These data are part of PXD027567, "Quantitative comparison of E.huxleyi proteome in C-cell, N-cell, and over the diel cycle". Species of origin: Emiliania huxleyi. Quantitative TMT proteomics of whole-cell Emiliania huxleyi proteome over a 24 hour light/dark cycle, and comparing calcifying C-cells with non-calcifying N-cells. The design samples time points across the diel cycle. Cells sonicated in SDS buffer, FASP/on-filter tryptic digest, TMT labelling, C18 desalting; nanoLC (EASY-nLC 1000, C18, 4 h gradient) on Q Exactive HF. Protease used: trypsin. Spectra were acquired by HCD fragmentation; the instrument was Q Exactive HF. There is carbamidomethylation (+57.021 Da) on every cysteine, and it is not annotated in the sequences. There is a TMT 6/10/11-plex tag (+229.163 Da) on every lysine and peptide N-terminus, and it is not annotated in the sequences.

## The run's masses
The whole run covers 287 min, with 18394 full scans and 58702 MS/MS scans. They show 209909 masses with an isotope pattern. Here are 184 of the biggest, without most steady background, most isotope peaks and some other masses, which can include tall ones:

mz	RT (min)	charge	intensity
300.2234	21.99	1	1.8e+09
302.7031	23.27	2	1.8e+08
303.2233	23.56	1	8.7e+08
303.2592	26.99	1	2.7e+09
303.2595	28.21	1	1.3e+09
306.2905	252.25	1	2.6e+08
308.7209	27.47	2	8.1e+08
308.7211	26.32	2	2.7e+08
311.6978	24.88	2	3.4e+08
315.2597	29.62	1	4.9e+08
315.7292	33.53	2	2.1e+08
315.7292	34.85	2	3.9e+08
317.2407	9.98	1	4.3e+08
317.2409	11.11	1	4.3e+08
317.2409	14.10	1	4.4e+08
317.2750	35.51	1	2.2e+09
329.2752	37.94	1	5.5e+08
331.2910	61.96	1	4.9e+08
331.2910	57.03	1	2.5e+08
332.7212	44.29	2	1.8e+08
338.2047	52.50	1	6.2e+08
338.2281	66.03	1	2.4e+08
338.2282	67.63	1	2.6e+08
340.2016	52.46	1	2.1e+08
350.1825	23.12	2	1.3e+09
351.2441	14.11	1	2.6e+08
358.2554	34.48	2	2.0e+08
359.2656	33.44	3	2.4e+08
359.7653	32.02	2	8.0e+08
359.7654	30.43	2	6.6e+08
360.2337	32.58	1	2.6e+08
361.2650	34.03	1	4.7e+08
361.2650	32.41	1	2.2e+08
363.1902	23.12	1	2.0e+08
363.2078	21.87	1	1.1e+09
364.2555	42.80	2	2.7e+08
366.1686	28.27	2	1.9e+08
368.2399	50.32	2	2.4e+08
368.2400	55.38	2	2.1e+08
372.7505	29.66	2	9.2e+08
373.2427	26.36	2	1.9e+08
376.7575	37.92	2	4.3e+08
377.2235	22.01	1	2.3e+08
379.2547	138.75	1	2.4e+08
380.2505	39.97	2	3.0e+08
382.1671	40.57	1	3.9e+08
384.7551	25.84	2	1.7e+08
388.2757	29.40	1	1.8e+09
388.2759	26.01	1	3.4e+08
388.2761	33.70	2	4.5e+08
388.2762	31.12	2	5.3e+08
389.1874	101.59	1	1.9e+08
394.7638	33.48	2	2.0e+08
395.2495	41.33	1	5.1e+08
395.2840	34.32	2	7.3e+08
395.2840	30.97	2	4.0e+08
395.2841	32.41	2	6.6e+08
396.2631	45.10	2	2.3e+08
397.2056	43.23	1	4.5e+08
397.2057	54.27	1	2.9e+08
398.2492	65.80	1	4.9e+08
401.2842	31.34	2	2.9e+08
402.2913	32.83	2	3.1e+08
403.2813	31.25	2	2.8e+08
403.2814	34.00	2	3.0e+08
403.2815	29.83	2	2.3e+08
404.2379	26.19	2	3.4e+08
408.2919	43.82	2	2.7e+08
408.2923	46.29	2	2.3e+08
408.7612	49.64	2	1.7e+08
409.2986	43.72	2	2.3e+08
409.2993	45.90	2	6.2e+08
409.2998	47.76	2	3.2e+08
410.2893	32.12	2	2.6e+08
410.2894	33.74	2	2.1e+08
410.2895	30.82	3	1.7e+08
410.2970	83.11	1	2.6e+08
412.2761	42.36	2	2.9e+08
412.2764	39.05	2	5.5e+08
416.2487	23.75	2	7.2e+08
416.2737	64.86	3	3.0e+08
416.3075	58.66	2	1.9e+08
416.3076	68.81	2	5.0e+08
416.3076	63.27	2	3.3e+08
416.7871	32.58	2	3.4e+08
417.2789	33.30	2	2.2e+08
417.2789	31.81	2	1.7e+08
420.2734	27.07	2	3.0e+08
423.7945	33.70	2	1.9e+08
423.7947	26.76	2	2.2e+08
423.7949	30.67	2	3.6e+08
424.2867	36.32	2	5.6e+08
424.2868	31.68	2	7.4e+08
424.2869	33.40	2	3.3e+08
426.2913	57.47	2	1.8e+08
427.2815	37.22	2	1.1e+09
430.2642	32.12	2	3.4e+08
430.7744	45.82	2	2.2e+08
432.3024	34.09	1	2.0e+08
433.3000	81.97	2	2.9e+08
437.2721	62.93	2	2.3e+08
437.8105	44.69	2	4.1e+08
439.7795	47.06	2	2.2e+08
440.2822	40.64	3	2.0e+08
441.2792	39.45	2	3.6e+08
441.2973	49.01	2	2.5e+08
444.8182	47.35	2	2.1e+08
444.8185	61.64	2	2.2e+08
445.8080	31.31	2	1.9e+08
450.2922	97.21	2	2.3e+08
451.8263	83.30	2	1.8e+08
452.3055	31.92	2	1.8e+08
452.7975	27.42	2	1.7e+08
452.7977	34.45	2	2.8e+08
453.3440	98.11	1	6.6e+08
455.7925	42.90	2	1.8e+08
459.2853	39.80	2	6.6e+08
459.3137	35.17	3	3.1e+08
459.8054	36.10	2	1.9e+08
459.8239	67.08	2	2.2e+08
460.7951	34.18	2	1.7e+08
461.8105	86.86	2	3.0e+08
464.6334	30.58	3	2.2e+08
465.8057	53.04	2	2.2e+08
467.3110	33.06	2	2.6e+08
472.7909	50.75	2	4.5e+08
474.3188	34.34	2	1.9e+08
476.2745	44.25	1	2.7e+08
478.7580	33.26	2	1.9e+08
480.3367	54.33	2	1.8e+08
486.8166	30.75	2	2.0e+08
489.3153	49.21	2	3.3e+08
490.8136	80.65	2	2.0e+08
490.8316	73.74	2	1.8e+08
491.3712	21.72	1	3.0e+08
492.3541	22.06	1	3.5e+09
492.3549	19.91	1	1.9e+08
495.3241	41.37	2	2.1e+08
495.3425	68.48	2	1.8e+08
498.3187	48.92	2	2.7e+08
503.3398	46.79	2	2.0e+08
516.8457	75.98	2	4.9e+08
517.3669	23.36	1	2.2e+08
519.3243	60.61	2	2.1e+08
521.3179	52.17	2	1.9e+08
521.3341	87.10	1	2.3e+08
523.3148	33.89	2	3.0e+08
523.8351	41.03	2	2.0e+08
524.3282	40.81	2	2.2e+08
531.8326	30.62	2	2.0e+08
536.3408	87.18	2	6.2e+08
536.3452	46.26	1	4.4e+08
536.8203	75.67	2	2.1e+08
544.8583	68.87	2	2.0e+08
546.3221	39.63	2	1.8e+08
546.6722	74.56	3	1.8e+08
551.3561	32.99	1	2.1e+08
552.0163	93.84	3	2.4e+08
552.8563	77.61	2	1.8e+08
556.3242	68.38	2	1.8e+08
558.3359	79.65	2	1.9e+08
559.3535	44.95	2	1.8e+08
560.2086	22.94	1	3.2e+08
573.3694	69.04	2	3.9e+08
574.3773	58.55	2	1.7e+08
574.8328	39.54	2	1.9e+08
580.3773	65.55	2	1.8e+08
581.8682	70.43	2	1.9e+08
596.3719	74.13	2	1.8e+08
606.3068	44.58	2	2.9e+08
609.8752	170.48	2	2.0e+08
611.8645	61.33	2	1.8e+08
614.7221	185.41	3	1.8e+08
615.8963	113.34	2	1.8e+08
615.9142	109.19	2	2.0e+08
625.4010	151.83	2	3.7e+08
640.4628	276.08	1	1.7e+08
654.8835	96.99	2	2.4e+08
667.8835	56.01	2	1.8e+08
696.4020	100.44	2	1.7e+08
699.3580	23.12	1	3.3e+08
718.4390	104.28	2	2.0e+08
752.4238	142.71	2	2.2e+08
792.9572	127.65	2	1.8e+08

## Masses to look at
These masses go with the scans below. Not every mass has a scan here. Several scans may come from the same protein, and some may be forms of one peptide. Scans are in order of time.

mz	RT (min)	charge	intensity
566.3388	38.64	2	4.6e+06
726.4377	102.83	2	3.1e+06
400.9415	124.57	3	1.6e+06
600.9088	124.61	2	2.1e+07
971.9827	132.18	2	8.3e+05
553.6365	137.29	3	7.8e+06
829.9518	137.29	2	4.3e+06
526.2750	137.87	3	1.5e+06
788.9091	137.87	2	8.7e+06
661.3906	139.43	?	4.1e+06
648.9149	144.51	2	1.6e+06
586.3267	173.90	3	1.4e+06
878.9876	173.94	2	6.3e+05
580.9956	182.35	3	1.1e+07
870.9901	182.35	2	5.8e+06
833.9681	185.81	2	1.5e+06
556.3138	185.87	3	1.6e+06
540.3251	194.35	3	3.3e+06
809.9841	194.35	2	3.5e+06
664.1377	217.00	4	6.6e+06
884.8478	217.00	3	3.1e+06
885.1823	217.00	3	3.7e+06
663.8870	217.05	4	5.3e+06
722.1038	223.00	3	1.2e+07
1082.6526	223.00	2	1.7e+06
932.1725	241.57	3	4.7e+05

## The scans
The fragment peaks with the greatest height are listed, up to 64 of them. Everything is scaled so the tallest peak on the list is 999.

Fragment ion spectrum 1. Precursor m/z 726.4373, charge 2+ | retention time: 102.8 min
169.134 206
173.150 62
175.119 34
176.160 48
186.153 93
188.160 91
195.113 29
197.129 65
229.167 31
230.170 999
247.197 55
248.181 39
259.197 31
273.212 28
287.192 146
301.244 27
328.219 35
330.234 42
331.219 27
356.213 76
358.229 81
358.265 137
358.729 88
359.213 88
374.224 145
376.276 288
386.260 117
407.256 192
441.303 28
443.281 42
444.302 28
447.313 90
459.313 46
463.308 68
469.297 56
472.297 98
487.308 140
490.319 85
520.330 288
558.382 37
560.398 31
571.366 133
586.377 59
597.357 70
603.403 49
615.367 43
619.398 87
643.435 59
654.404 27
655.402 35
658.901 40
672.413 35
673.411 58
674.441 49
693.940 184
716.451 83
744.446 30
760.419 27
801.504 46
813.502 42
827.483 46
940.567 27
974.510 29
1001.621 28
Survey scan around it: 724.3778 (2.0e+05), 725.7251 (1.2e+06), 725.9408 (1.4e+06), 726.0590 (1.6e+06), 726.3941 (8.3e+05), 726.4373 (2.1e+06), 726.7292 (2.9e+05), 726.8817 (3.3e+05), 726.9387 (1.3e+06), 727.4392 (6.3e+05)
Peak identities:
- 376.276: y(1)
- 447.313: y(2)
- 560.398: y(3)
- 287.192: b(1)
- 386.260: b(2)
- 487.308: b(3)
- 586.377: b(4)
- 673.411: b(5)
- 744.446: b(6)
- 643.435: y(4)-CH4SO
- 801.504: y(6)-CH4SO
- 1001.621: y(8)-CH4SO
- 469.297: b(3)-H2O
- 655.402: b(5)-H2O
- 827.483: b(7)-CH4SO
- 940.567: b(8)-CH4SO
- 259.197: a(1)
- 358.265: a(2)
- 459.313: a(3)
- 558.382: a(4)
- 716.451: a(6)
- 693.940: prec-CH4SO^2+
- 230.170: cleaved tag
Ranking:
  GVTVSAM(ox)LAK via the M+1 peak [90%]
From: Dihydrolipoamide acetyltransferase component of pyruvate dehydrogenase complex (EMIHUDRAFT_448908, R1DWX5)

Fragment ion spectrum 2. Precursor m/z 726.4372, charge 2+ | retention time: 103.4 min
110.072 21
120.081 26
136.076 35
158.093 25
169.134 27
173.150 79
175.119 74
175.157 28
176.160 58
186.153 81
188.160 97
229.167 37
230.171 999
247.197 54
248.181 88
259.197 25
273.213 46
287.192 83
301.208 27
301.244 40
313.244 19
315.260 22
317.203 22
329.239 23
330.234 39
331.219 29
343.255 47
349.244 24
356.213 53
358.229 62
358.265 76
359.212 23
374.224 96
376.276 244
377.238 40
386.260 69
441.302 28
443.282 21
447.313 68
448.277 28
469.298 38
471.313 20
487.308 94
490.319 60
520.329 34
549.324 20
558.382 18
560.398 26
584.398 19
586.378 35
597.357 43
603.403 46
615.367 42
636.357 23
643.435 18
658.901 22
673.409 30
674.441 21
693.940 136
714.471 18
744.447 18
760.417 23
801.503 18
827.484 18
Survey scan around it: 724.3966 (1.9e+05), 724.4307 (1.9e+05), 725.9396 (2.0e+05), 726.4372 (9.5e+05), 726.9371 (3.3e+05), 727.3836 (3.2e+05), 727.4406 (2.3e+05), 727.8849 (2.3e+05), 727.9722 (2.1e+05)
Peak identities:
- 376.276: y(1)
- 447.313: y(2)
- 560.398: y(3)
- 287.192: b(1)
- 386.260: b(2)
- 487.308: b(3)
- 586.378: b(4)
- 673.409: b(5)
- 744.447: b(6)
- 643.435: y(4)-CH4SO
- 714.471: y(5)-CH4SO
- 801.503: y(6)-CH4SO
- 469.298: b(3)-H2O
- 827.484: b(7)-CH4SO
- 259.197: a(1)
- 358.265: a(2)
- 558.382: a(4)
- 693.940: prec-CH4SO^2+
- 230.171: cleaved tag
Ranking:
  GVTVSAM(ox)LAK via the M+1 peak [90%]
From: Dihydrolipoamide acetyltransferase component of pyruvate dehydrogenase complex (EMIHUDRAFT_448908, R1DWX5)

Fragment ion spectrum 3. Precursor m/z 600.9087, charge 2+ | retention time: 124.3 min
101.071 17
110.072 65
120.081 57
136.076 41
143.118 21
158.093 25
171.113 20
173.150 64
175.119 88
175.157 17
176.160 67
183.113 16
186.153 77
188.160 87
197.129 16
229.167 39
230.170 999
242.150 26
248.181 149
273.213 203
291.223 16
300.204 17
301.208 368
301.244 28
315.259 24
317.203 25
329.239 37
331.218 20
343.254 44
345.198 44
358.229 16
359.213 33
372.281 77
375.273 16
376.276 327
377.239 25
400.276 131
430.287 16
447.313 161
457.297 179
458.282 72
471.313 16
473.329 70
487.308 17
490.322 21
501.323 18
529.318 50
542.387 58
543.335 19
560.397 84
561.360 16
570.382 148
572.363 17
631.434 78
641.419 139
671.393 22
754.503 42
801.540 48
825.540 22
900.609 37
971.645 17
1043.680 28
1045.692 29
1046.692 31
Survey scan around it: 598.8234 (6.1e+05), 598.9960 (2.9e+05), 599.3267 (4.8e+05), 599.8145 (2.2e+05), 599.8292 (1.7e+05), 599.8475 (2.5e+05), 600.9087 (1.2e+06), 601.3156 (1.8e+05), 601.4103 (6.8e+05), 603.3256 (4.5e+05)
Peak identities:
- 376.276: y(1)
- 447.313: y(2)
- 560.397: y(3)
- 631.434: y(4)
- 801.540: y(6)
- 900.609: y(7)
- 301.208: b(1)
- 400.276: b(2)
- 457.297: b(3)
- 570.382: b(4)
- 641.419: b(5)
- 754.503: b(6)
- 825.540: b(7)
- 430.287: y(2)-NH3
- 542.387: y(3)-H2O
- 273.213: a(1)
- 372.281: a(2)
- 143.118: int GL-CO
- 171.113: int GL
- 242.150: int GLA
- 230.170: cleaved tag
Ranking:
  AVGLALAK [95%]
From: Dihydrolipoamide acetyltransferase component of pyruvate dehydrogenase complex (EMIHUDRAFT_448908, R1DWX5)

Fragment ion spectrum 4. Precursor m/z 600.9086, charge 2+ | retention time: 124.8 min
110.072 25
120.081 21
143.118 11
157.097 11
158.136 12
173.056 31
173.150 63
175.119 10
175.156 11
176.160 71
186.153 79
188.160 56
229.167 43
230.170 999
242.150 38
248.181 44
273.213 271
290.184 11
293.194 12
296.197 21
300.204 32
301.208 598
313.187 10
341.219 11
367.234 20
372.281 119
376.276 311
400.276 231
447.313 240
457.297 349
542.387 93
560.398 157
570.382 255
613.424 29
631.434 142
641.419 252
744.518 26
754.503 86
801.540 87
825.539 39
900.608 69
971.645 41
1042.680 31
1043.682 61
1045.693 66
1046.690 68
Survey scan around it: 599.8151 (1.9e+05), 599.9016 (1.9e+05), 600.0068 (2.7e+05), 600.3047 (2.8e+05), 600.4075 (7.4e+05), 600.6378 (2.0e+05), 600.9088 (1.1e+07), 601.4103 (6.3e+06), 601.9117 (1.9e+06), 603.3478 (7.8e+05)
Same precursor as scan 3. Recurring here: that scan's b(6), b(7), y(1), y(2), y(3), y(4), y(6) and y(7).
Peak identities:
- 376.276: y(1)
- 447.313: y(2)
- 560.398: y(3)
- 631.434: y(4)
- 744.518: y(5)
- 801.540: y(6)
- 900.608: y(7)
- 301.208: b(1)
- 400.276: b(2)
- 457.297: b(3)
- 570.382: b(4)
- 641.419: b(5)
- 754.503: b(6)
- 825.539: b(7)
- 542.387: y(3)-H2O
- 613.424: y(4)-H2O
- 273.213: a(1)
- 372.281: a(2)
- 157.097: int VG
- 242.150: int GLA
- 341.219: int VGLA
- 230.170: cleaved tag
Ranking:
  AVGLALAK [95%]
From: Dihydrolipoamide acetyltransferase component of pyruvate dehydrogenase complex (EMIHUDRAFT_448908, R1DWX5)

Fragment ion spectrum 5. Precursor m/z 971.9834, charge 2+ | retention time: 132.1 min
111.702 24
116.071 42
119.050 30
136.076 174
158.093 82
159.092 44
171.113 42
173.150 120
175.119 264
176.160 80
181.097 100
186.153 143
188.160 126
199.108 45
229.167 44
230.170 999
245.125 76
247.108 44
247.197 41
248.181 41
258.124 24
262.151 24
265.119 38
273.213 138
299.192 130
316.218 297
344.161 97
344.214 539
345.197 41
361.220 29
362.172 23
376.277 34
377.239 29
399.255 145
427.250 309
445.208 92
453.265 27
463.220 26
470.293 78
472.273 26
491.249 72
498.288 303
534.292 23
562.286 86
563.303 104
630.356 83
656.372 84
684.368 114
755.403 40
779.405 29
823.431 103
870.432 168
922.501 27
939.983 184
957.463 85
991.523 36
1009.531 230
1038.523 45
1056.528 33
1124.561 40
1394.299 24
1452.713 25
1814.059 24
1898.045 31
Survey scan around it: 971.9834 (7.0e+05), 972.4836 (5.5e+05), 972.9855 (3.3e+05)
Peak identities:
- 175.119: y(1)
- 262.151: y(2)
- 361.220: y(3)
- 823.431: y(7)
- 922.501: y(8)
- 1009.531: y(9)
- 1124.561: y(10)
- 1452.713: y(13)
- 344.214: b(1)
- 491.249: b(2)
- 562.286: b(3)
- 158.093: y(1)-NH3
- 245.125: y(2)-NH3
- 991.523: y(9)-H2O
- 427.250: b(2)-CH4SO
- 498.288: b(3)-CH4SO
- 684.368: b(4)-CH4SO
- 755.403: b(5)-CH4SO
- 870.432: b(6)-CH4SO
- 957.463: b(7)-CH4SO
- 1056.528: b(8)-CH4SO
- 316.218: a(1)
- 534.292: a(3)
- 939.983: prec-CH4SO^2+
- 344.161: int PTY-H2O
- 362.172: int PTY
- 463.220: int PTYT
- 136.076: immonium Y
- 159.092: immonium W
- 230.170: cleaved tag
Ranking:
  NM(ox)AWADSVPTYTVSR [99%]
From: Dihydrolipoamide acetyltransferase component of pyruvate dehydrogenase complex (EMIHUDRAFT_448908, R1DWX5)

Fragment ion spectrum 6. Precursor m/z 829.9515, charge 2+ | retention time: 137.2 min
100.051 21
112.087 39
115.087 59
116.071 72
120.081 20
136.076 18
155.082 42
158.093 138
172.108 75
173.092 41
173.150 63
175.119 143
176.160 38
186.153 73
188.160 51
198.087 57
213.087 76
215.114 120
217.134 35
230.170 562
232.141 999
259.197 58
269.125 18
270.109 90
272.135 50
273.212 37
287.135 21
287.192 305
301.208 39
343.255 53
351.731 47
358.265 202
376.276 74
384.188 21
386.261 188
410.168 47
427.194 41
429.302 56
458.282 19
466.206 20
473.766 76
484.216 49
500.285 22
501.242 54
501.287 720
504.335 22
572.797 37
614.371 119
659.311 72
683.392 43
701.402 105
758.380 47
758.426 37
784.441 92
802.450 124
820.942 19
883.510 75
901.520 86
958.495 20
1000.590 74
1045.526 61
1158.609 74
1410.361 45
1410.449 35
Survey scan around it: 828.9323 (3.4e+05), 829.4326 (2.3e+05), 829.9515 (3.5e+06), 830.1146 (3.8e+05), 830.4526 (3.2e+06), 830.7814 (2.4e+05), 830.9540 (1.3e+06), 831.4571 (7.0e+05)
Peak identities:
- 175.119: y(1)
- 232.141: y(2)
- 501.242: y(5)
- 659.311: y(7)
- 758.380: y(8)
- 958.495: y(10)
- 1045.526: y(11)
- 1158.609: y(12)
- 287.192: b(1)
- 386.261: b(2)
- 501.287: b(3)
- 614.371: b(4)
- 701.402: b(5)
- 802.450: b(6)
- 901.520: b(7)
- 1000.590: b(8)
- 158.093: y(1)-NH3
- 215.114: y(2)-NH3
- 427.194: y(4)-NH3
- 484.216: y(5)-NH3
- 683.392: b(5)-H2O
- 784.441: b(6)-H2O
- 883.510: b(7)-H2O
- 259.197: a(1)
- 358.265: a(2)
- 820.942: prec-H2O^2+
- 155.082: int GP
- 213.087: int PD
- 270.109: int GPD
- 112.087: immonium R-NH3
- 230.170: cleaved tag
Ranking:
  GVDLSTVVGTGPDGR [99%]
From: Dihydrolipoamide acetyltransferase component of pyruvate dehydrogenase complex (EMIHUDRAFT_448908, R1DWX5)

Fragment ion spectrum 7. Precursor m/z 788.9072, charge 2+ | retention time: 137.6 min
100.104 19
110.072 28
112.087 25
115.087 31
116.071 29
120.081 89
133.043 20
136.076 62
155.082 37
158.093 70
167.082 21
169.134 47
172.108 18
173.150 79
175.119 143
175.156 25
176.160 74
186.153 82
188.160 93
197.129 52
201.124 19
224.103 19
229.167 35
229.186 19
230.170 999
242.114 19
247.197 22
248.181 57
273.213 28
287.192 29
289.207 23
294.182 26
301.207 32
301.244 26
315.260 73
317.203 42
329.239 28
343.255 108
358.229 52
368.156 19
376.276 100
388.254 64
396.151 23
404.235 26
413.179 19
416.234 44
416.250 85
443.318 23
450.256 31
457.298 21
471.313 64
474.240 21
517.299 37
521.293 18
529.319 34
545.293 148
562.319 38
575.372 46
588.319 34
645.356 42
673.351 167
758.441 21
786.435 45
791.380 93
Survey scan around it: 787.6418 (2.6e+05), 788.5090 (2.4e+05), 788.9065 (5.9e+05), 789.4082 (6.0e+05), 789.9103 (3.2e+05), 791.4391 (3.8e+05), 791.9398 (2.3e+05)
Peak identities:
- 175.119: y(1)
- 791.380: y(8)
- 416.250: b(1)
- 545.293: b(2)
- 673.351: b(3)
- 786.435: b(4)
- 158.093: y(1)-NH3
- 388.254: a(1)
- 517.299: a(2)
- 645.356: a(3)
- 758.441: a(4)
- 224.103: int PGS-H2O
- 242.114: int PGS
- 413.179: int PGSGN
- 112.087: immonium R-NH3
- 120.081: immonium F
- 230.170: cleaved tag
Ranking:
  WEQIPGSGNFGR [90%]
From: Dihydrolipoamide acetyltransferase component of pyruvate dehydrogenase complex (EMIHUDRAFT_448908, R1DWX5)

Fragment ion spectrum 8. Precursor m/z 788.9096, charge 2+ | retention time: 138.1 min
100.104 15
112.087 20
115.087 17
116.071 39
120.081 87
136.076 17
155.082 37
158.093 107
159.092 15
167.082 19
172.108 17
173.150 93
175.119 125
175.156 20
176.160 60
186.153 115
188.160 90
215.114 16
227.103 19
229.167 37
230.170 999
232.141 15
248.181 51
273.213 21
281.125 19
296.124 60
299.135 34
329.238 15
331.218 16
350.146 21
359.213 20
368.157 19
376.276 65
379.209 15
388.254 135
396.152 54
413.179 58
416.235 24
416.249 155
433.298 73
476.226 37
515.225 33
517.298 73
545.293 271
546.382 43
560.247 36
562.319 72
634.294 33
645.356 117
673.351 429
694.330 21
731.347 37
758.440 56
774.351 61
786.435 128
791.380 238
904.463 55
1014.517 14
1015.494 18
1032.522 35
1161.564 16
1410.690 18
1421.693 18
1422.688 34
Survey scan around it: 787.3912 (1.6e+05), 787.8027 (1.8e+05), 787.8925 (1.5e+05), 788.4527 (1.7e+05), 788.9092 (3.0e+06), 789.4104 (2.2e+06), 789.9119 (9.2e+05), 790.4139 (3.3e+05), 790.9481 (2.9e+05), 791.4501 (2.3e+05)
Same precursor as scan 7. The peaks in common include that scan's b(1), b(2), b(3), b(4), y(1) and y(8).
Peak identities:
- 175.119: y(1)
- 232.141: y(2)
- 379.209: y(3)
- 694.330: y(7)
- 791.380: y(8)
- 904.463: y(9)
- 1032.522: y(10)
- 1161.564: y(11)
- 416.249: b(1)
- 545.293: b(2)
- 673.351: b(3)
- 786.435: b(4)
- 158.093: y(1)-NH3
- 215.114: y(2)-NH3
- 476.226: y(4)-NH3
- 774.351: y(8)-NH3
- 1014.517: y(10)-H2O
- 1015.494: y(10)-NH3
- 388.254: a(1)
- 517.298: a(2)
- 645.356: a(3)
- 758.440: a(4)
- 155.082: int PG
- 299.135: int PGSG
- 413.179: int PGSGN
- 560.247: int PGSGNF
- 112.087: immonium R-NH3
- 120.081: immonium F
- 159.092: immonium W
- 230.170: cleaved tag
Ranking:
  WEQIPGSGNFGR [99%]
From: Dihydrolipoamide acetyltransferase component of pyruvate dehydrogenase complex (EMIHUDRAFT_448908, R1DWX5)

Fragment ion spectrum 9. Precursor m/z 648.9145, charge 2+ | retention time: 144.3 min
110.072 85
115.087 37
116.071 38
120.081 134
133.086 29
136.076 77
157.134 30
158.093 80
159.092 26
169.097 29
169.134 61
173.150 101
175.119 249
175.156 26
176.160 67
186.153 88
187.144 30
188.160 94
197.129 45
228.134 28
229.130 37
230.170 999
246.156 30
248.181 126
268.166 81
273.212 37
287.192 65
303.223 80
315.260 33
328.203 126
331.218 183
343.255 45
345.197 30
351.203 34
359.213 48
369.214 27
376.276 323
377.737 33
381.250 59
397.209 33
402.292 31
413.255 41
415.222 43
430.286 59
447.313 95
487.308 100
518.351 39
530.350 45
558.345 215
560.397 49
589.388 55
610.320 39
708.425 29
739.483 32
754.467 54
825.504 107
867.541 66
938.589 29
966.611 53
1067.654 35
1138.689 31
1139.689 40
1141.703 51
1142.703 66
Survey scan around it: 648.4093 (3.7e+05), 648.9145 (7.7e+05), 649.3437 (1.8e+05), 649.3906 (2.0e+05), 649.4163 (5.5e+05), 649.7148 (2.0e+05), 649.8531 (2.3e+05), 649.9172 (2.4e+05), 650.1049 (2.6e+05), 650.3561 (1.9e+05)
Peak identities:
- 175.119: y(1)
- 246.156: y(2)
- 739.483: y(7)
- 867.541: y(9)
- 966.611: y(10)
- 331.218: b(1)
- 430.286: b(2)
- 487.308: b(3)
- 558.345: b(4)
- 754.467: b(6)
- 825.504: b(7)
- 938.589: b(8)
- 158.093: y(1)-NH3
- 229.130: y(2)-NH3
- 303.223: a(1)
- 402.292: a(2)
- 530.350: a(4)
- 228.134: int VGA
- 268.166: int APV
- 381.250: int PVAL
- 230.170: cleaved tag
Ranking:
  TVGAPVALLAR [99%]
From: a variant or close relative of Dihydrolipoamide acetyltransferase component of pyruvate dehydrogenase complex (EMIHUDRAFT_448908, R1DWX5)

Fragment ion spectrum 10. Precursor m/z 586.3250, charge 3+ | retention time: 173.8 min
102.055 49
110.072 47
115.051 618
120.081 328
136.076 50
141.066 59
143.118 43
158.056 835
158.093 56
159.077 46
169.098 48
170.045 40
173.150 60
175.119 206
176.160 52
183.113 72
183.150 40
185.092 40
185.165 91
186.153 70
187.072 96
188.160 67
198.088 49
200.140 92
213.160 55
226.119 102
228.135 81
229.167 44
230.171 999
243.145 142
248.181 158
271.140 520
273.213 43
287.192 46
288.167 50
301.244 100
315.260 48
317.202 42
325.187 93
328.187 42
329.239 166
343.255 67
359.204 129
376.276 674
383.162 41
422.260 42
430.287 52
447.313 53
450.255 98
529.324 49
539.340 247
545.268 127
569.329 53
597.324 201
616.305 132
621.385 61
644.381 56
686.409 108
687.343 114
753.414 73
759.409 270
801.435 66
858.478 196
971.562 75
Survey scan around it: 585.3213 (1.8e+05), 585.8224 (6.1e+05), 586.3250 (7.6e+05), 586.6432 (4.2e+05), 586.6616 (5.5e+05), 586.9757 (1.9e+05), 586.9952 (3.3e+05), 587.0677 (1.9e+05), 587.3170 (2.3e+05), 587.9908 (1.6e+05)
Peak identities:
- 175.119: y(1)
- 288.167: y(2)
- 359.204: y(3)
- 545.268: y(5)
- 616.305: y(6)
- 687.343: y(7)
- 450.255: y(9)^2+
- 329.239: b(1)
- 430.287: b(2)
- 644.381: b(4)
- 759.409: b(5)
- 858.478: b(6)
- 971.562: b(7)
- 158.093: y(1)-NH3
- 271.140: y(2)-NH3
- 136.076: y(2)-NH3^2+
- 301.244: a(1)
- 328.187: int DVL
- 102.055: immonium E
- 230.171: cleaved tag
Ranking:
  VTVDDVLVAAGEAP(ox)R [90%]
From: a variant or close relative of Dihydrolipoamide acetyltransferase component of pyruvate dehydrogenase complex (EMIHUDRAFT_448908, R1DWX5)

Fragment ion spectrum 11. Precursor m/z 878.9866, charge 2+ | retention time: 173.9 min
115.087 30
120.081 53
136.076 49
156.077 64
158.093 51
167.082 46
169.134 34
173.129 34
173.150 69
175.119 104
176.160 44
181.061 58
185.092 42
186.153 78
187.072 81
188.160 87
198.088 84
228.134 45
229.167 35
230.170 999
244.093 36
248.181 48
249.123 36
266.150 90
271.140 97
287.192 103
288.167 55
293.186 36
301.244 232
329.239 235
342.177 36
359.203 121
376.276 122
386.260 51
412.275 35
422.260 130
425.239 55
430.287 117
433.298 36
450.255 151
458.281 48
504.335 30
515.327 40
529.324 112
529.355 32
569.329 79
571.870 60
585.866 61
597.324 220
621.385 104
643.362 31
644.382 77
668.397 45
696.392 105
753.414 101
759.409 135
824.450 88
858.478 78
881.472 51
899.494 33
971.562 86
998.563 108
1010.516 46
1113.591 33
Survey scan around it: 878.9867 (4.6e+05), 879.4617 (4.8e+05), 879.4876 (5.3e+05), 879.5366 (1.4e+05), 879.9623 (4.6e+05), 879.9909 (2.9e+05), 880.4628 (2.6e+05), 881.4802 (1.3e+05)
Same neutral mass as scan 10, in a different charge state and at about the same time. Recurring here: scan 10's b(4), b(5), b(6), b(7), y(1), y(2), y(3) and y(9)^2+.
Peak identities:
- 175.119: y(1)
- 288.167: y(2)
- 359.203: y(3)
- 899.494: y(9)
- 450.255: y(9)^2+
- 998.563: y(10)
- 1113.591: y(11)
- 329.239: b(1)
- 430.287: b(2)
- 529.355: b(3)
- 644.382: b(4)
- 759.409: b(5)
- 858.478: b(6)
- 971.562: b(7)
- 158.093: y(1)-NH3
- 271.140: y(2)-NH3
- 342.177: y(3)-NH3
- 412.275: b(2)-H2O
- 301.244: a(1)
- 230.170: cleaved tag
Ranking:
  VTVDDVLVAAGEAP(ox)R [90%]
From: a variant or close relative of Dihydrolipoamide acetyltransferase component of pyruvate dehydrogenase complex (EMIHUDRAFT_448908, R1DWX5)

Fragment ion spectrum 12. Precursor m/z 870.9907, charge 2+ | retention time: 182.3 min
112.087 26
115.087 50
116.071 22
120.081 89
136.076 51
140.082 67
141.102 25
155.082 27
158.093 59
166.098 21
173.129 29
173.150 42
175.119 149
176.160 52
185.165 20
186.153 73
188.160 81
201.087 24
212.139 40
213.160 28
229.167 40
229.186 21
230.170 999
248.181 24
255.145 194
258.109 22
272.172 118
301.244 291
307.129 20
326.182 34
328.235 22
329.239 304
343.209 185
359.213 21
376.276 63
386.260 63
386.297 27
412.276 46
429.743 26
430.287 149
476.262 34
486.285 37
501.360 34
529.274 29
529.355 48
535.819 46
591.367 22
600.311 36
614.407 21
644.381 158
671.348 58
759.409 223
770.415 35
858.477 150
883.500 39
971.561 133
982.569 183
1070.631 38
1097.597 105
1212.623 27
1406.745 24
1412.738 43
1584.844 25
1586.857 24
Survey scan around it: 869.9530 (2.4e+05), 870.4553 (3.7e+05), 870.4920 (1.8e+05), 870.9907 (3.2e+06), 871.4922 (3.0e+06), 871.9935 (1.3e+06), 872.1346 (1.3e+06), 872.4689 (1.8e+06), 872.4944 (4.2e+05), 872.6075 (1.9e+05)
Against scan 10, the neutral mass is about 15.99 Da lighter. Recurring here: that scan's b(1), b(2), b(4), b(5), b(6), b(7) and y(1). Moved by the same mass: scan 10's y(3) to 343.209, y(5) to 529.274, y(6) to 600.311, y(7) to 671.348.
Peak identities:
- 175.119: y(1)
- 272.172: y(2)
- 343.209: y(3)
- 529.274: y(5)
- 600.311: y(6)
- 671.348: y(7)
- 770.415: y(8)
- 883.500: y(9)
- 982.569: y(10)
- 1097.597: y(11)
- 1212.623: y(12)
- 1412.738: y(14)
- 329.239: b(1)
- 430.287: b(2)
- 529.355: b(3)
- 644.381: b(4)
- 759.409: b(5)
- 858.477: b(6)
- 971.561: b(7)
- 1070.631: b(8)
- 158.093: y(1)-NH3
- 255.145: y(2)-NH3
- 326.182: y(3)-NH3
- 412.276: b(2)-H2O
- 301.244: a(1)
- 501.360: a(3)
- 185.165: int VL-CO
- 201.087: int EA
- 213.160: int VL
- 258.109: int AGE
- 112.087: immonium R-NH3
- 230.170: cleaved tag
Ranking:
  VTVDDVLVAAGEAPR [99%]
From: a variant or close relative of Dihydrolipoamide acetyltransferase component of pyruvate dehydrogenase complex (EMIHUDRAFT_448908, R1DWX5)

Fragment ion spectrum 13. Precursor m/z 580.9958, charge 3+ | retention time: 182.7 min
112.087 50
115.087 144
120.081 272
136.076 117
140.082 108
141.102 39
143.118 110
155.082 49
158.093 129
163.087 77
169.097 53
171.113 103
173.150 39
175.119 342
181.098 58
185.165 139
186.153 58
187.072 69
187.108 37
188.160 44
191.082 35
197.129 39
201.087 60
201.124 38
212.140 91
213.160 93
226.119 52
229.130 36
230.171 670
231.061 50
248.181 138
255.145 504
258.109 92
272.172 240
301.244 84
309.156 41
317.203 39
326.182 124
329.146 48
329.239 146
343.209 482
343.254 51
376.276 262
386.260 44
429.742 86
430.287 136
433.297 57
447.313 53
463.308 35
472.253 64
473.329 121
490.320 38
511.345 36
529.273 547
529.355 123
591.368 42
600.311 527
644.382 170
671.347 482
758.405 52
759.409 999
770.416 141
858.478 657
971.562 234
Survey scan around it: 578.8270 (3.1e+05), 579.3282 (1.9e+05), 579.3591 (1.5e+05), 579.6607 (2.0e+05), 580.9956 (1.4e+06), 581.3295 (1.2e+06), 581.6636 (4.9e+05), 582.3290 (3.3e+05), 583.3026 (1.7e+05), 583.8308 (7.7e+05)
Same neutral mass as scan 12, at another charge and at about the same time. The peaks in common include that scan's b(7), y(1), y(2), y(3), y(5), y(6), y(7) and y(8).
Peak identities:
- 175.119: y(1)
- 272.172: y(2)
- 343.209: y(3)
- 472.253: y(4)
- 529.273: y(5)
- 600.311: y(6)
- 671.347: y(7)
- 770.416: y(8)
- 329.239: b(1)
- 430.287: b(2)
- 529.355: b(3)
- 644.382: b(4)
- 759.409: b(5)
- 858.478: b(6)
- 971.562: b(7)
- 158.093: y(1)-NH3
- 255.145: y(2)-NH3
- 326.182: y(3)-NH3
- 511.345: b(3)-H2O
- 301.244: a(1)
- 141.102: int AP-CO
- 143.118: int VA-CO
- 169.097: int AP
- 171.113: int VA
- 185.165: int VL-CO
- 187.072: int GE
- 201.087: int EA
- 201.124: int TV
- 213.160: int VL
- 231.061: int DD
- 258.109: int AGE
- 329.146: int AAGE
- 112.087: immonium R-NH3
- 230.171: cleaved tag
Ranking:
  VTVDDVLVAAGEAPR [99%]
From: a variant or close relative of Dihydrolipoamide acetyltransferase component of pyruvate dehydrogenase complex (EMIHUDRAFT_448908, R1DWX5)

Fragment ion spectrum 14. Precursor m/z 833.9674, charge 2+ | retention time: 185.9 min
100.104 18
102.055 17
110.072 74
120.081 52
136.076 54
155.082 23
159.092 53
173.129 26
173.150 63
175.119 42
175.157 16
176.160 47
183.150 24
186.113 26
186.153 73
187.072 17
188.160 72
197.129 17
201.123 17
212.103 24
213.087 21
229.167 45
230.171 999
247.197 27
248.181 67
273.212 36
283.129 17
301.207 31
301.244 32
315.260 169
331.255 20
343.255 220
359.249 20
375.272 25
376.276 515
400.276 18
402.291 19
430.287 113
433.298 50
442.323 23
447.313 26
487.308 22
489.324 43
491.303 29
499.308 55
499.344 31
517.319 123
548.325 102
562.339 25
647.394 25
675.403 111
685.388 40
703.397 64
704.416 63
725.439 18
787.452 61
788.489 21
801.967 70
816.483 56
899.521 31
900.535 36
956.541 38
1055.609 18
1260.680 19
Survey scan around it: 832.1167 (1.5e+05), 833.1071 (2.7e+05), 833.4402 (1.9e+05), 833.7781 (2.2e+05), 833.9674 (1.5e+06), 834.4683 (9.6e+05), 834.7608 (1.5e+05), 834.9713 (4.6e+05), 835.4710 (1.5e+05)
Peak identities:
- 376.276: y(1)
- 491.303: y(2)
- 548.325: y(3)
- 647.394: y(4)
- 704.416: y(5)
- 343.255: b(1)
- 430.287: b(2)
- 517.319: b(3)
- 703.397: b(4)
- 816.483: b(5)
- 359.249: y(1)-NH3
- 787.452: y(6)-CH4SO
- 900.535: y(7)-CH4SO
- 1260.680: y(10)-CH4SO
- 499.308: b(3)-H2O
- 685.388: b(4)-H2O
- 899.521: b(6)-CH4SO
- 956.541: b(7)-CH4SO
- 1055.609: b(8)-CH4SO
- 315.260: a(1)
- 402.291: a(2)
- 489.324: a(3)
- 675.403: a(4)
- 788.489: a(5)
- 801.967: prec-CH4SO^2+
- 159.092: immonium W
- 230.171: cleaved tag
Ranking:
  ISSWLM(ox)GVGDK [99%]
From: Dihydrolipoamide acetyltransferase component of pyruvate dehydrogenase complex (EMIHUDRAFT_448908, R1DWX5)

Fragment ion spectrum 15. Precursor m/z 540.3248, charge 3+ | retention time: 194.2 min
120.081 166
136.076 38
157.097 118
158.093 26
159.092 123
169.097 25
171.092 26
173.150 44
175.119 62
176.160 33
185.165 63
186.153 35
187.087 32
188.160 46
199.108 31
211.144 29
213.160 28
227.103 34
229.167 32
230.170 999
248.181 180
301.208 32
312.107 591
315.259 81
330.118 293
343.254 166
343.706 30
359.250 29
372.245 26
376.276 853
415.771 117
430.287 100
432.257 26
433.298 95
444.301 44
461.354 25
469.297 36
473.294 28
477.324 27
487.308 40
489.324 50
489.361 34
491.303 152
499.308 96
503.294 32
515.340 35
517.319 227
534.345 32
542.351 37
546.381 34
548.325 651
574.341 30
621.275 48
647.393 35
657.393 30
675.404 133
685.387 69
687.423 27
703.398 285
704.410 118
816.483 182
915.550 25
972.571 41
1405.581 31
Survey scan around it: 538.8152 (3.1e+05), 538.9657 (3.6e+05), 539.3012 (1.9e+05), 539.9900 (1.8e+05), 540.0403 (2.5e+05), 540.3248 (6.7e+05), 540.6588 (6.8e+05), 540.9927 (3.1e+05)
Peak identities:
- 376.276: y(1)
- 491.303: y(2)
- 548.325: y(3)
- 647.393: y(4)
- 704.410: y(5)
- 343.254: b(1)
- 430.287: b(2)
- 517.319: b(3)
- 703.398: b(4)
- 816.483: b(5)
- 915.550: b(6)
- 972.571: b(7)
- 359.250: y(1)-NH3
- 473.294: y(2)-H2O
- 343.706: y(5)-H2O^2+
- 499.308: b(3)-H2O
- 685.387: b(4)-H2O
- 315.259: a(1)
- 489.324: a(3)
- 675.404: a(4)
- 157.097: int VG
- 185.165: int LV-CO
- 213.160: int LV
- 159.092: immonium W
- 230.170: cleaved tag
Ranking:
  ISSWLVGVGDK [99%]
From: Dihydrolipoamide acetyltransferase component of pyruvate dehydrogenase complex (EMIHUDRAFT_448908, R1DWX5)

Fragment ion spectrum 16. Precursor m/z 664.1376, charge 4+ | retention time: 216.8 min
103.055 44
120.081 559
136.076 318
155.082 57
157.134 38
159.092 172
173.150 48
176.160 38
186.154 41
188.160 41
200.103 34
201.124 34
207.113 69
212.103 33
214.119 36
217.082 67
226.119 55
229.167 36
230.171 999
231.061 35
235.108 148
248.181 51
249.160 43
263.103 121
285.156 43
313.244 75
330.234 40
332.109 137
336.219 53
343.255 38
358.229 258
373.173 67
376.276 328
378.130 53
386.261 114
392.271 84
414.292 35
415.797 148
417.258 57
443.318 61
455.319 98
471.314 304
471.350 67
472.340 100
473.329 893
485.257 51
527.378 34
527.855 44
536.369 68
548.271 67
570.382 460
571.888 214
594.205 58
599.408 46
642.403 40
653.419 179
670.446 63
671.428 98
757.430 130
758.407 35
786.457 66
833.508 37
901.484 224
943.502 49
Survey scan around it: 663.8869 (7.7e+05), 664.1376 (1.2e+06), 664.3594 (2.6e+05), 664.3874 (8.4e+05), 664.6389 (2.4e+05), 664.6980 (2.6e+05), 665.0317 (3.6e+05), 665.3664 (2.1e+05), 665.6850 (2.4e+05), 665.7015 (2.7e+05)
Peak identities:
- 376.276: y(1)
- 473.329: y(2)
- 415.797: y(3)^2+
- 472.340: y(4)^2+
- 536.369: y(5)^2+
- 571.888: y(6)^2+
- 653.419: y(7)^2+
- 358.229: b(1)
- 471.314: b(2)
- 570.382: b(3)
- 671.428: b(4)
- 786.457: b(5)
- 901.484: b(6)
- 455.319: y(2)-H2O
- 527.855: y(5)-NH3^2+
- 330.234: a(1)
- 443.318: a(2)
- 200.103: int AQ
- 201.124: int VT
- 207.113: int YA-CO
- 217.082: int TD
- 231.061: int DD
- 235.108: int YA
- 263.103: int DF
- 332.109: int TDD
- 378.130: int DDF
- 471.350: int LK
- 599.408: int QLK
- 670.446: int AQLK
- 120.081: immonium F
- 136.076: immonium Y
- 230.171: cleaved tag
Ranking:
  QIVTDDFDALYAQLKPK via the M+1 peak [99%]
From: Dihydrolipoamide acetyltransferase component of pyruvate dehydrogenase complex (EMIHUDRAFT_448908, R1DWX5)

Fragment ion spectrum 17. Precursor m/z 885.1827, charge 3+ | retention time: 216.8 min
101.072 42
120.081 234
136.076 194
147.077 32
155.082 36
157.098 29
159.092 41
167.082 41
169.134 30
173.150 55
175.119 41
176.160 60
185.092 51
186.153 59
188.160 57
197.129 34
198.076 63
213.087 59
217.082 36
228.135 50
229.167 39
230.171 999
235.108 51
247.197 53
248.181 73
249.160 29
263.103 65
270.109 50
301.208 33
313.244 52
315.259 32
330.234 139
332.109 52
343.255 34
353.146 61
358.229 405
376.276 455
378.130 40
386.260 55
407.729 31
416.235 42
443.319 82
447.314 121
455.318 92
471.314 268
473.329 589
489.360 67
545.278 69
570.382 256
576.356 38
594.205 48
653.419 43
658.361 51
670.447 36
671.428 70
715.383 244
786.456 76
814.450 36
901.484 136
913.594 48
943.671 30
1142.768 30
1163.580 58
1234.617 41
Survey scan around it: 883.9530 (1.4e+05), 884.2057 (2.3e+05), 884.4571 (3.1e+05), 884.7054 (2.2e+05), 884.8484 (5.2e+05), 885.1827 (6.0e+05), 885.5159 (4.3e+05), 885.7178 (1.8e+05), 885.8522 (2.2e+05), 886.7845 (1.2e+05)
Peak identities:
- 376.276: y(1)
- 473.329: y(2)
- 943.671: y(4)
- 1142.768: y(6)
- 653.419: y(7)^2+
- 358.229: b(1)
- 471.314: b(2)
- 570.382: b(3)
- 671.428: b(4)
- 786.456: b(5)
- 901.484: b(6)
- 1163.580: b(8)
- 1234.617: b(9)
- 455.318: y(2)-H2O
- 330.234: a(1)
- 443.319: a(2)
- 217.082: int TD
- 235.108: int YA
- 263.103: int DF
- 332.109: int TDD
- 378.130: int DDF
- 670.447: int AQLK
- 101.072: immonium Q
- 120.081: immonium F
- 136.076: immonium Y
- 230.171: cleaved tag
Ranking:
  QIVTDDFDALYAQLKPK via the M+1 peak [99%]
From: Dihydrolipoamide acetyltransferase component of pyruvate dehydrogenase complex (EMIHUDRAFT_448908, R1DWX5)

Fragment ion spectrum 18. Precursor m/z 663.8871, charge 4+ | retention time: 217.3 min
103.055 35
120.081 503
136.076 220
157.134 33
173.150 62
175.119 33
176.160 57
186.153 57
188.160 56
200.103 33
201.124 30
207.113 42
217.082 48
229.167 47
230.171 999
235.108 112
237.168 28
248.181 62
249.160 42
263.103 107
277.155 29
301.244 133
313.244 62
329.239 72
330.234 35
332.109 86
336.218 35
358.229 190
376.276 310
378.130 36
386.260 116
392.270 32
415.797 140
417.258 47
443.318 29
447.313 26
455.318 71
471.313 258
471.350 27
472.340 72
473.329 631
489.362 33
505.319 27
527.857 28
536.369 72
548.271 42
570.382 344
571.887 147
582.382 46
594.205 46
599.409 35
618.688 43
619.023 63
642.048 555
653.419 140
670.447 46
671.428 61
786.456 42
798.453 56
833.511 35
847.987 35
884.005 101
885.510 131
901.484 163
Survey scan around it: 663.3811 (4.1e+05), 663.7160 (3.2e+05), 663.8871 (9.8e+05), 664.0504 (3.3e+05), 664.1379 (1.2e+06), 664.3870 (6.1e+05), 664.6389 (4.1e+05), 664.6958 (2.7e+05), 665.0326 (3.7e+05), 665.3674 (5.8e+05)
Peak identities:
- 376.276: y(1)
- 473.329: y(2)
- 237.168: y(2)^2+
- 415.797: y(3)^2+
- 472.340: y(4)^2+
- 536.369: y(5)^2+
- 571.887: y(6)^2+
- 653.419: y(7)^2+
- 358.229: b(1)
- 471.313: b(2)
- 570.382: b(3)
- 671.428: b(4)
- 786.456: b(5)
- 901.484: b(6)
- 455.318: y(2)-H2O
- 527.857: y(5)-NH3^2+
- 330.234: a(1)
- 443.318: a(2)
- 200.103: int AQ
- 201.124: int VT
- 207.113: int YA-CO
- 217.082: int TD
- 235.108: int YA
- 249.160: int LY-CO
- 263.103: int DF
- 277.155: int LY
- 332.109: int TDD
- 378.130: int DDF
- 471.350: int LK
- 599.409: int QLK
- 670.447: int AQLK
- 120.081: immonium F
- 136.076: immonium Y
- 230.171: cleaved tag
Ranking:
  QIVTDDFDALYAQLKPK [99%]
From: Dihydrolipoamide acetyltransferase component of pyruvate dehydrogenase complex (EMIHUDRAFT_448908, R1DWX5)

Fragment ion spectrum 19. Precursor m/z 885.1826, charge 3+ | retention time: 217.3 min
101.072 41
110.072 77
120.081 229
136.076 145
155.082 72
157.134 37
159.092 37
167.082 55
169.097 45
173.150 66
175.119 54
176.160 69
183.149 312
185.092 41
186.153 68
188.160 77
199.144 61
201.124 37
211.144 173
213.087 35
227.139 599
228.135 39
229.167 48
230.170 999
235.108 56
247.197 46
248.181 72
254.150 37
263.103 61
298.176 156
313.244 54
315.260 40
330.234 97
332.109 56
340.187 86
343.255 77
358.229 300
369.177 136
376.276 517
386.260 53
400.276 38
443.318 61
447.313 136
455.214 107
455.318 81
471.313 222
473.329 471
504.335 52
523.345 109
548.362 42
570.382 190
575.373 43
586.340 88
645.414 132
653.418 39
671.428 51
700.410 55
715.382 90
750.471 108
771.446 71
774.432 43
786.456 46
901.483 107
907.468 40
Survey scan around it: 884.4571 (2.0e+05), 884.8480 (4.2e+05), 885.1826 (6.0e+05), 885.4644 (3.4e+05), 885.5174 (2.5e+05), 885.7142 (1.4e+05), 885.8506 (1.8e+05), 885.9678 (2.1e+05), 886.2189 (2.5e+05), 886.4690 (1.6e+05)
Peak identities:
- 376.276: y(1)
- 473.329: y(2)
- 653.418: y(7)^2+
- 358.229: b(1)
- 471.313: b(2)
- 570.382: b(3)
- 671.428: b(4)
- 786.456: b(5)
- 901.483: b(6)
- 455.318: y(2)-H2O
- 330.234: a(1)
- 443.318: a(2)
- 332.109: int TDD
- 101.072: immonium Q
- 120.081: immonium F
- 136.076: immonium Y
- 230.170: cleaved tag
Ranking:
  QIVTDDFDALYAQLKPK via the M+1 peak [99%]
From: Dihydrolipoamide acetyltransferase component of pyruvate dehydrogenase complex (EMIHUDRAFT_448908, R1DWX5)

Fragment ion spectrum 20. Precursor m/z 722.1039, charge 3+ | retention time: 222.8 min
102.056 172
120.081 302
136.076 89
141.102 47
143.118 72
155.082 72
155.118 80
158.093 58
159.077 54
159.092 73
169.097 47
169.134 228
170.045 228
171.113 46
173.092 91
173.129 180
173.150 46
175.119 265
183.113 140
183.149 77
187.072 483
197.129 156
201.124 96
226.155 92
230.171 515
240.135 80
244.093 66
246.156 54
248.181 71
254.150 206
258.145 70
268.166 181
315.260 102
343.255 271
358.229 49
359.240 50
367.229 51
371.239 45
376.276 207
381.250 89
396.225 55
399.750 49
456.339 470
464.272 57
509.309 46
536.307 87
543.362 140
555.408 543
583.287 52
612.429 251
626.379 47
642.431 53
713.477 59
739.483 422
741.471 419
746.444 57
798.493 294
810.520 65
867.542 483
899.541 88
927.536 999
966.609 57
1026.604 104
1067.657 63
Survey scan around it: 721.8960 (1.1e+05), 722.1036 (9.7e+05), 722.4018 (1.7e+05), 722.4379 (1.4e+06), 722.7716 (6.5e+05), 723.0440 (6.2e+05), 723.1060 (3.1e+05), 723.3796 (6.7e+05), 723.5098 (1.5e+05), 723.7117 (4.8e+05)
Compared with scan 9, this peptide measures about 867.48 Da heavier. Recurring here: scan 9's y(1), y(2), y(7), y(9) and y(10).
Peak identities:
- 175.119: y(1)
- 246.156: y(2)
- 359.240: y(3)
- 543.362: y(5)
- 642.431: y(6)
- 739.483: y(7)
- 810.520: y(8)
- 867.542: y(9)
- 966.609: y(10)
- 1067.657: y(11)
- 343.255: b(1)
- 456.339: b(2)
- 555.408: b(3)
- 612.429: b(4)
- 741.471: b(5)
- 798.493: b(6)
- 927.536: b(7)
- 1026.604: b(8)
- 158.093: y(1)-NH3
- 315.260: a(1)
- 713.477: a(5)
- 899.541: a(7)
- 141.102: int AP-CO
- 143.118: int VA-CO
- 155.082: int AT-H2O
- 159.077: int GE-CO
- 169.097: int AP
- 169.134: int PV-CO
- 171.113: int VA
- 173.092: int AT
- 173.129: int TV-CO
- 183.113: int TV-H2O
- 187.072: int GE
- 197.129: int PV
- 201.124: int TV
- 240.135: int TVG-H2O
- 244.093: int GEG
- 258.145: int TVG
- 268.166: int APV
- 381.250: int PVAL
- 102.056: immonium E
- 230.171: cleaved tag
Ranking:
  ILVGEGEVATVGAPVALLAR [99%]
From: a variant or close relative of Dihydrolipoamide acetyltransferase component of pyruvate dehydrogenase complex (EMIHUDRAFT_448908, R1DWX5)

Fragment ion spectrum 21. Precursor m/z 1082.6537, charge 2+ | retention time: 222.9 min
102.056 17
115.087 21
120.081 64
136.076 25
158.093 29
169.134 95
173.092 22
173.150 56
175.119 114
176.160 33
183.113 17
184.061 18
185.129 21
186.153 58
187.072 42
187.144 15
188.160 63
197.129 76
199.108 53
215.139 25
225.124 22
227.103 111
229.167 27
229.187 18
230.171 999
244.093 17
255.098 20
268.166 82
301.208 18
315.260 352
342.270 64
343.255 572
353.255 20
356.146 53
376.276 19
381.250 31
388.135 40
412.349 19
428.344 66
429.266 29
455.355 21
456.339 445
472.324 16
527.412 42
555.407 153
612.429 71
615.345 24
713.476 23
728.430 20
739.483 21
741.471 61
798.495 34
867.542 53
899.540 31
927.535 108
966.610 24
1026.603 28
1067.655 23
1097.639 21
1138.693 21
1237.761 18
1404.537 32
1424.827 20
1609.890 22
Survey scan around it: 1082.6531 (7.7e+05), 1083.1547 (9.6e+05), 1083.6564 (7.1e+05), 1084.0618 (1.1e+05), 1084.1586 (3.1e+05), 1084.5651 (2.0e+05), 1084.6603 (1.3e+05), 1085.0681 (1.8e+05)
Same neutral mass as scan 20, in a different charge state and at about the same time. Recurring here: that scan's b(6), b(7), b(8), y(1), y(7), y(9), y(10) and y(11).
Peak identities:
- 175.119: y(1)
- 472.324: y(4)
- 739.483: y(7)
- 867.542: y(9)
- 966.610: y(10)
- 1067.655: y(11)
- 1138.693: y(12)
- 1237.761: y(13)
- 1609.890: y(17)
- 343.255: b(1)
- 456.339: b(2)
- 555.407: b(3)
- 612.429: b(4)
- 741.471: b(5)
- 798.495: b(6)
- 927.535: b(7)
- 1026.603: b(8)
- 1097.639: b(9)
- 158.093: y(1)-NH3
- 315.260: a(1)
- 428.344: a(2)
- 527.412: a(3)
- 713.476: a(5)
- 899.540: a(7)
- 169.134: int PV-CO
- 173.092: int AT
- 185.129: int AL
- 187.072: int GE
- 197.129: int PV
- 244.093: int GEG
- 268.166: int APV
- 381.250: int PVAL
- 102.056: immonium E
- 230.171: cleaved tag
Ranking:
  ILVGEGEVATVGAPVALLAR [99%]
From: a variant or close relative of Dihydrolipoamide acetyltransferase component of pyruvate dehydrogenase complex (EMIHUDRAFT_448908, R1DWX5)

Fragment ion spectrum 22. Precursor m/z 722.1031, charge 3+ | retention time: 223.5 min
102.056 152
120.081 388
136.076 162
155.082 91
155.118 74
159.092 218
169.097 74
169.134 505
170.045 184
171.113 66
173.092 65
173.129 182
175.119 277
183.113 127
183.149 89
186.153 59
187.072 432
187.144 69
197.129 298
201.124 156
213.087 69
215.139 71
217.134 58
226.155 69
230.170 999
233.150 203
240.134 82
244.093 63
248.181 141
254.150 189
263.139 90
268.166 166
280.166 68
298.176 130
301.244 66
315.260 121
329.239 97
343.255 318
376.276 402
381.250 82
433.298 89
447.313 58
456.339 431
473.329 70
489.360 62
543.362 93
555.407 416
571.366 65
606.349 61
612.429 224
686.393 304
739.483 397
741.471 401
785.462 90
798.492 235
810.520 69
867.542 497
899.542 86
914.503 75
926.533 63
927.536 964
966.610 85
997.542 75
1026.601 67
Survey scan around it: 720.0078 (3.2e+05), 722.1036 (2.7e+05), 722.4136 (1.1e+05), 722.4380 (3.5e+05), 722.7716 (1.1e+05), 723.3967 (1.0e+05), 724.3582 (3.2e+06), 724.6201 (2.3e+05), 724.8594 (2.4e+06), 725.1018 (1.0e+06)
The same precursor as scan 20. Shared peaks include scan 20's b(7), b(8), y(1), y(5), y(7), y(8), y(9) and y(10).
Peak identities:
- 175.119: y(1)
- 543.362: y(5)
- 739.483: y(7)
- 810.520: y(8)
- 867.542: y(9)
- 966.610: y(10)
- 343.255: b(1)
- 456.339: b(2)
- 555.407: b(3)
- 612.429: b(4)
- 741.471: b(5)
- 798.492: b(6)
- 927.536: b(7)
- 1026.601: b(8)
- 315.260: a(1)
- 899.542: a(7)
- 244.093: int GEG
- 268.166: int APV
- 381.250: int PVAL
- 102.056: immonium E
- 230.170: cleaved tag
Ranking:
  ILVGEGEVATVGAPVALLAR [99%]
From: a variant or close relative of Dihydrolipoamide acetyltransferase component of pyruvate dehydrogenase complex (EMIHUDRAFT_448908, R1DWX5)

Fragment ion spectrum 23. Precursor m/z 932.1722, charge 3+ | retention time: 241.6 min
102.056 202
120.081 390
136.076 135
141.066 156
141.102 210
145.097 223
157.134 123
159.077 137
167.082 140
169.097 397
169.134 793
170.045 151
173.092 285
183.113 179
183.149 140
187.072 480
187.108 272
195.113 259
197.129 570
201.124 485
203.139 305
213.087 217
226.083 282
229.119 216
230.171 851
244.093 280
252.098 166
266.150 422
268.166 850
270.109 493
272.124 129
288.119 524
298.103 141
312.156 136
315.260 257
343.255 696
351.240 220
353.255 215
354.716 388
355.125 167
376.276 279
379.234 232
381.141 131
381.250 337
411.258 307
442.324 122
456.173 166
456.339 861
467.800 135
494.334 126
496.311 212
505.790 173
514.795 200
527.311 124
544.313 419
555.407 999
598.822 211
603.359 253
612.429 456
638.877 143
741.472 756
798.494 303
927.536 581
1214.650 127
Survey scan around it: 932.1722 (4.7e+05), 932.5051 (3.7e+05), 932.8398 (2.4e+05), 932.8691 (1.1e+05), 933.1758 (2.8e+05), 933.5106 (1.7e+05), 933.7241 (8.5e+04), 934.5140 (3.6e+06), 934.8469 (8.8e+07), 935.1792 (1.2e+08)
Peak identities:
- 203.139: y(2)
- 343.255: b(1)
- 456.339: b(2)
- 555.407: b(3)
- 612.429: b(4)
- 741.472: b(5)
- 798.494: b(6)
- 927.536: b(7)
- 1214.650: b(10)
- 315.260: a(1)
- 226.083: int GEG-H2O
- 244.093: int GEG
- 268.166: int APV
- 270.109: int GET-H2O
- 272.124: int DVG
- 288.119: int GET
- 381.250: int PVAI
- 494.334: int PVAII
- 102.056: immonium E
- 230.171: cleaved tag
Ranking:
  ILVGEGETADVGAPVAIIVENEADIA [90%]
From: Dihydrolipoamide acetyltransferase component of pyruvate dehydrogenase complex (EMIHUDRAFT_448908, R1DWX5)

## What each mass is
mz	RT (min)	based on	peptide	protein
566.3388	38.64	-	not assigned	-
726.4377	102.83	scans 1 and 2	GVTVSAM(ox)LAK via the M+1 peak	Dihydrolipoamide acetyltransferase component of pyruvate dehydrogenase complex (R1DWX5)
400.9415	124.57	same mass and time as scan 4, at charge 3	AVGLALAK	Dihydrolipoamide acetyltransferase component of pyruvate dehydrogenase complex (R1DWX5)
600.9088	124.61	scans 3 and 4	AVGLALAK	Dihydrolipoamide acetyltransferase component of pyruvate dehydrogenase complex (R1DWX5)
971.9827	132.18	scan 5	NM(ox)AWADSVPTYTVSR	Dihydrolipoamide acetyltransferase component of pyruvate dehydrogenase complex (R1DWX5)
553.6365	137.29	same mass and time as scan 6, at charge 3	GVDLSTVVGTGPDGR	Dihydrolipoamide acetyltransferase component of pyruvate dehydrogenase complex (R1DWX5)
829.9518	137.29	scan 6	GVDLSTVVGTGPDGR	Dihydrolipoamide acetyltransferase component of pyruvate dehydrogenase complex (R1DWX5)
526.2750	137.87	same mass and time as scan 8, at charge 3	WEQIPGSGNFGR	Dihydrolipoamide acetyltransferase component of pyruvate dehydrogenase complex (R1DWX5)
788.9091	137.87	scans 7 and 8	WEQIPGSGNFGR	Dihydrolipoamide acetyltransferase component of pyruvate dehydrogenase complex (R1DWX5)
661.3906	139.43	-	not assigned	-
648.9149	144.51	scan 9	TVGAPVALLAR	a variant or close relative of Dihydrolipoamide acetyltransferase component of pyruvate dehydrogenase complex (R1DWX5)
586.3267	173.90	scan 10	VTVDDVLVAAGEAP(ox)R	a variant or close relative of Dihydrolipoamide acetyltransferase component of pyruvate dehydrogenase complex (R1DWX5)
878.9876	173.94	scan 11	VTVDDVLVAAGEAP(ox)R	a variant or close relative of Dihydrolipoamide acetyltransferase component of pyruvate dehydrogenase complex (R1DWX5)
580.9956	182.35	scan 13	VTVDDVLVAAGEAPR	a variant or close relative of Dihydrolipoamide acetyltransferase component of pyruvate dehydrogenase complex (R1DWX5)
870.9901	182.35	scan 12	VTVDDVLVAAGEAPR	a variant or close relative of Dihydrolipoamide acetyltransferase component of pyruvate dehydrogenase complex (R1DWX5)
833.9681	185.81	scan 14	ISSWLM(ox)GVGDK	Dihydrolipoamide acetyltransferase component of pyruvate dehydrogenase complex (R1DWX5)
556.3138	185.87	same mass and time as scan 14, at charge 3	ISSWLM(ox)GVGDK	Dihydrolipoamide acetyltransferase component of pyruvate dehydrogenase complex (R1DWX5)
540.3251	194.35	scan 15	ISSWLVGVGDK	Dihydrolipoamide acetyltransferase component of pyruvate dehydrogenase complex (R1DWX5)
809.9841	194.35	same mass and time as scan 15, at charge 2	ISSWLVGVGDK	Dihydrolipoamide acetyltransferase component of pyruvate dehydrogenase complex (R1DWX5)
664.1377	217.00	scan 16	QIVTDDFDALYAQLKPK via the M+1 peak	Dihydrolipoamide acetyltransferase component of pyruvate dehydrogenase complex (R1DWX5)
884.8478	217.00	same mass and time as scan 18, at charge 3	QIVTDDFDALYAQLKPK	Dihydrolipoamide acetyltransferase component of pyruvate dehydrogenase complex (R1DWX5)
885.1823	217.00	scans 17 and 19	QIVTDDFDALYAQLKPK via the M+1 peak	Dihydrolipoamide acetyltransferase component of pyruvate dehydrogenase complex (R1DWX5)
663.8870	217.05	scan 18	QIVTDDFDALYAQLKPK	Dihydrolipoamide acetyltransferase component of pyruvate dehydrogenase complex (R1DWX5)
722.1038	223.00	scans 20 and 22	ILVGEGEVATVGAPVALLAR	a variant or close relative of Dihydrolipoamide acetyltransferase component of pyruvate dehydrogenase complex (R1DWX5)
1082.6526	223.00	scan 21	ILVGEGEVATVGAPVALLAR	a variant or close relative of Dihydrolipoamide acetyltransferase component of pyruvate dehydrogenase complex (R1DWX5)
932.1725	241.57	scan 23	ILVGEGETADVGAPVAIIVENEADIA	Dihydrolipoamide acetyltransferase component of pyruvate dehydrogenase complex (R1DWX5)

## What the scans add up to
- Scans 1, 2, 3, 4, 5, 6, 7, 8, 9, 10, 11, 12, 13, 14, 15, 16, 17, 18, 19, 20, 21, 22 and 23: 12 peptides of Dihydrolipoamide acetyltransferase component of pyruvate dehydrogenase complex (EMIHUDRAFT_448908, R1DWX5) or of its close relatives.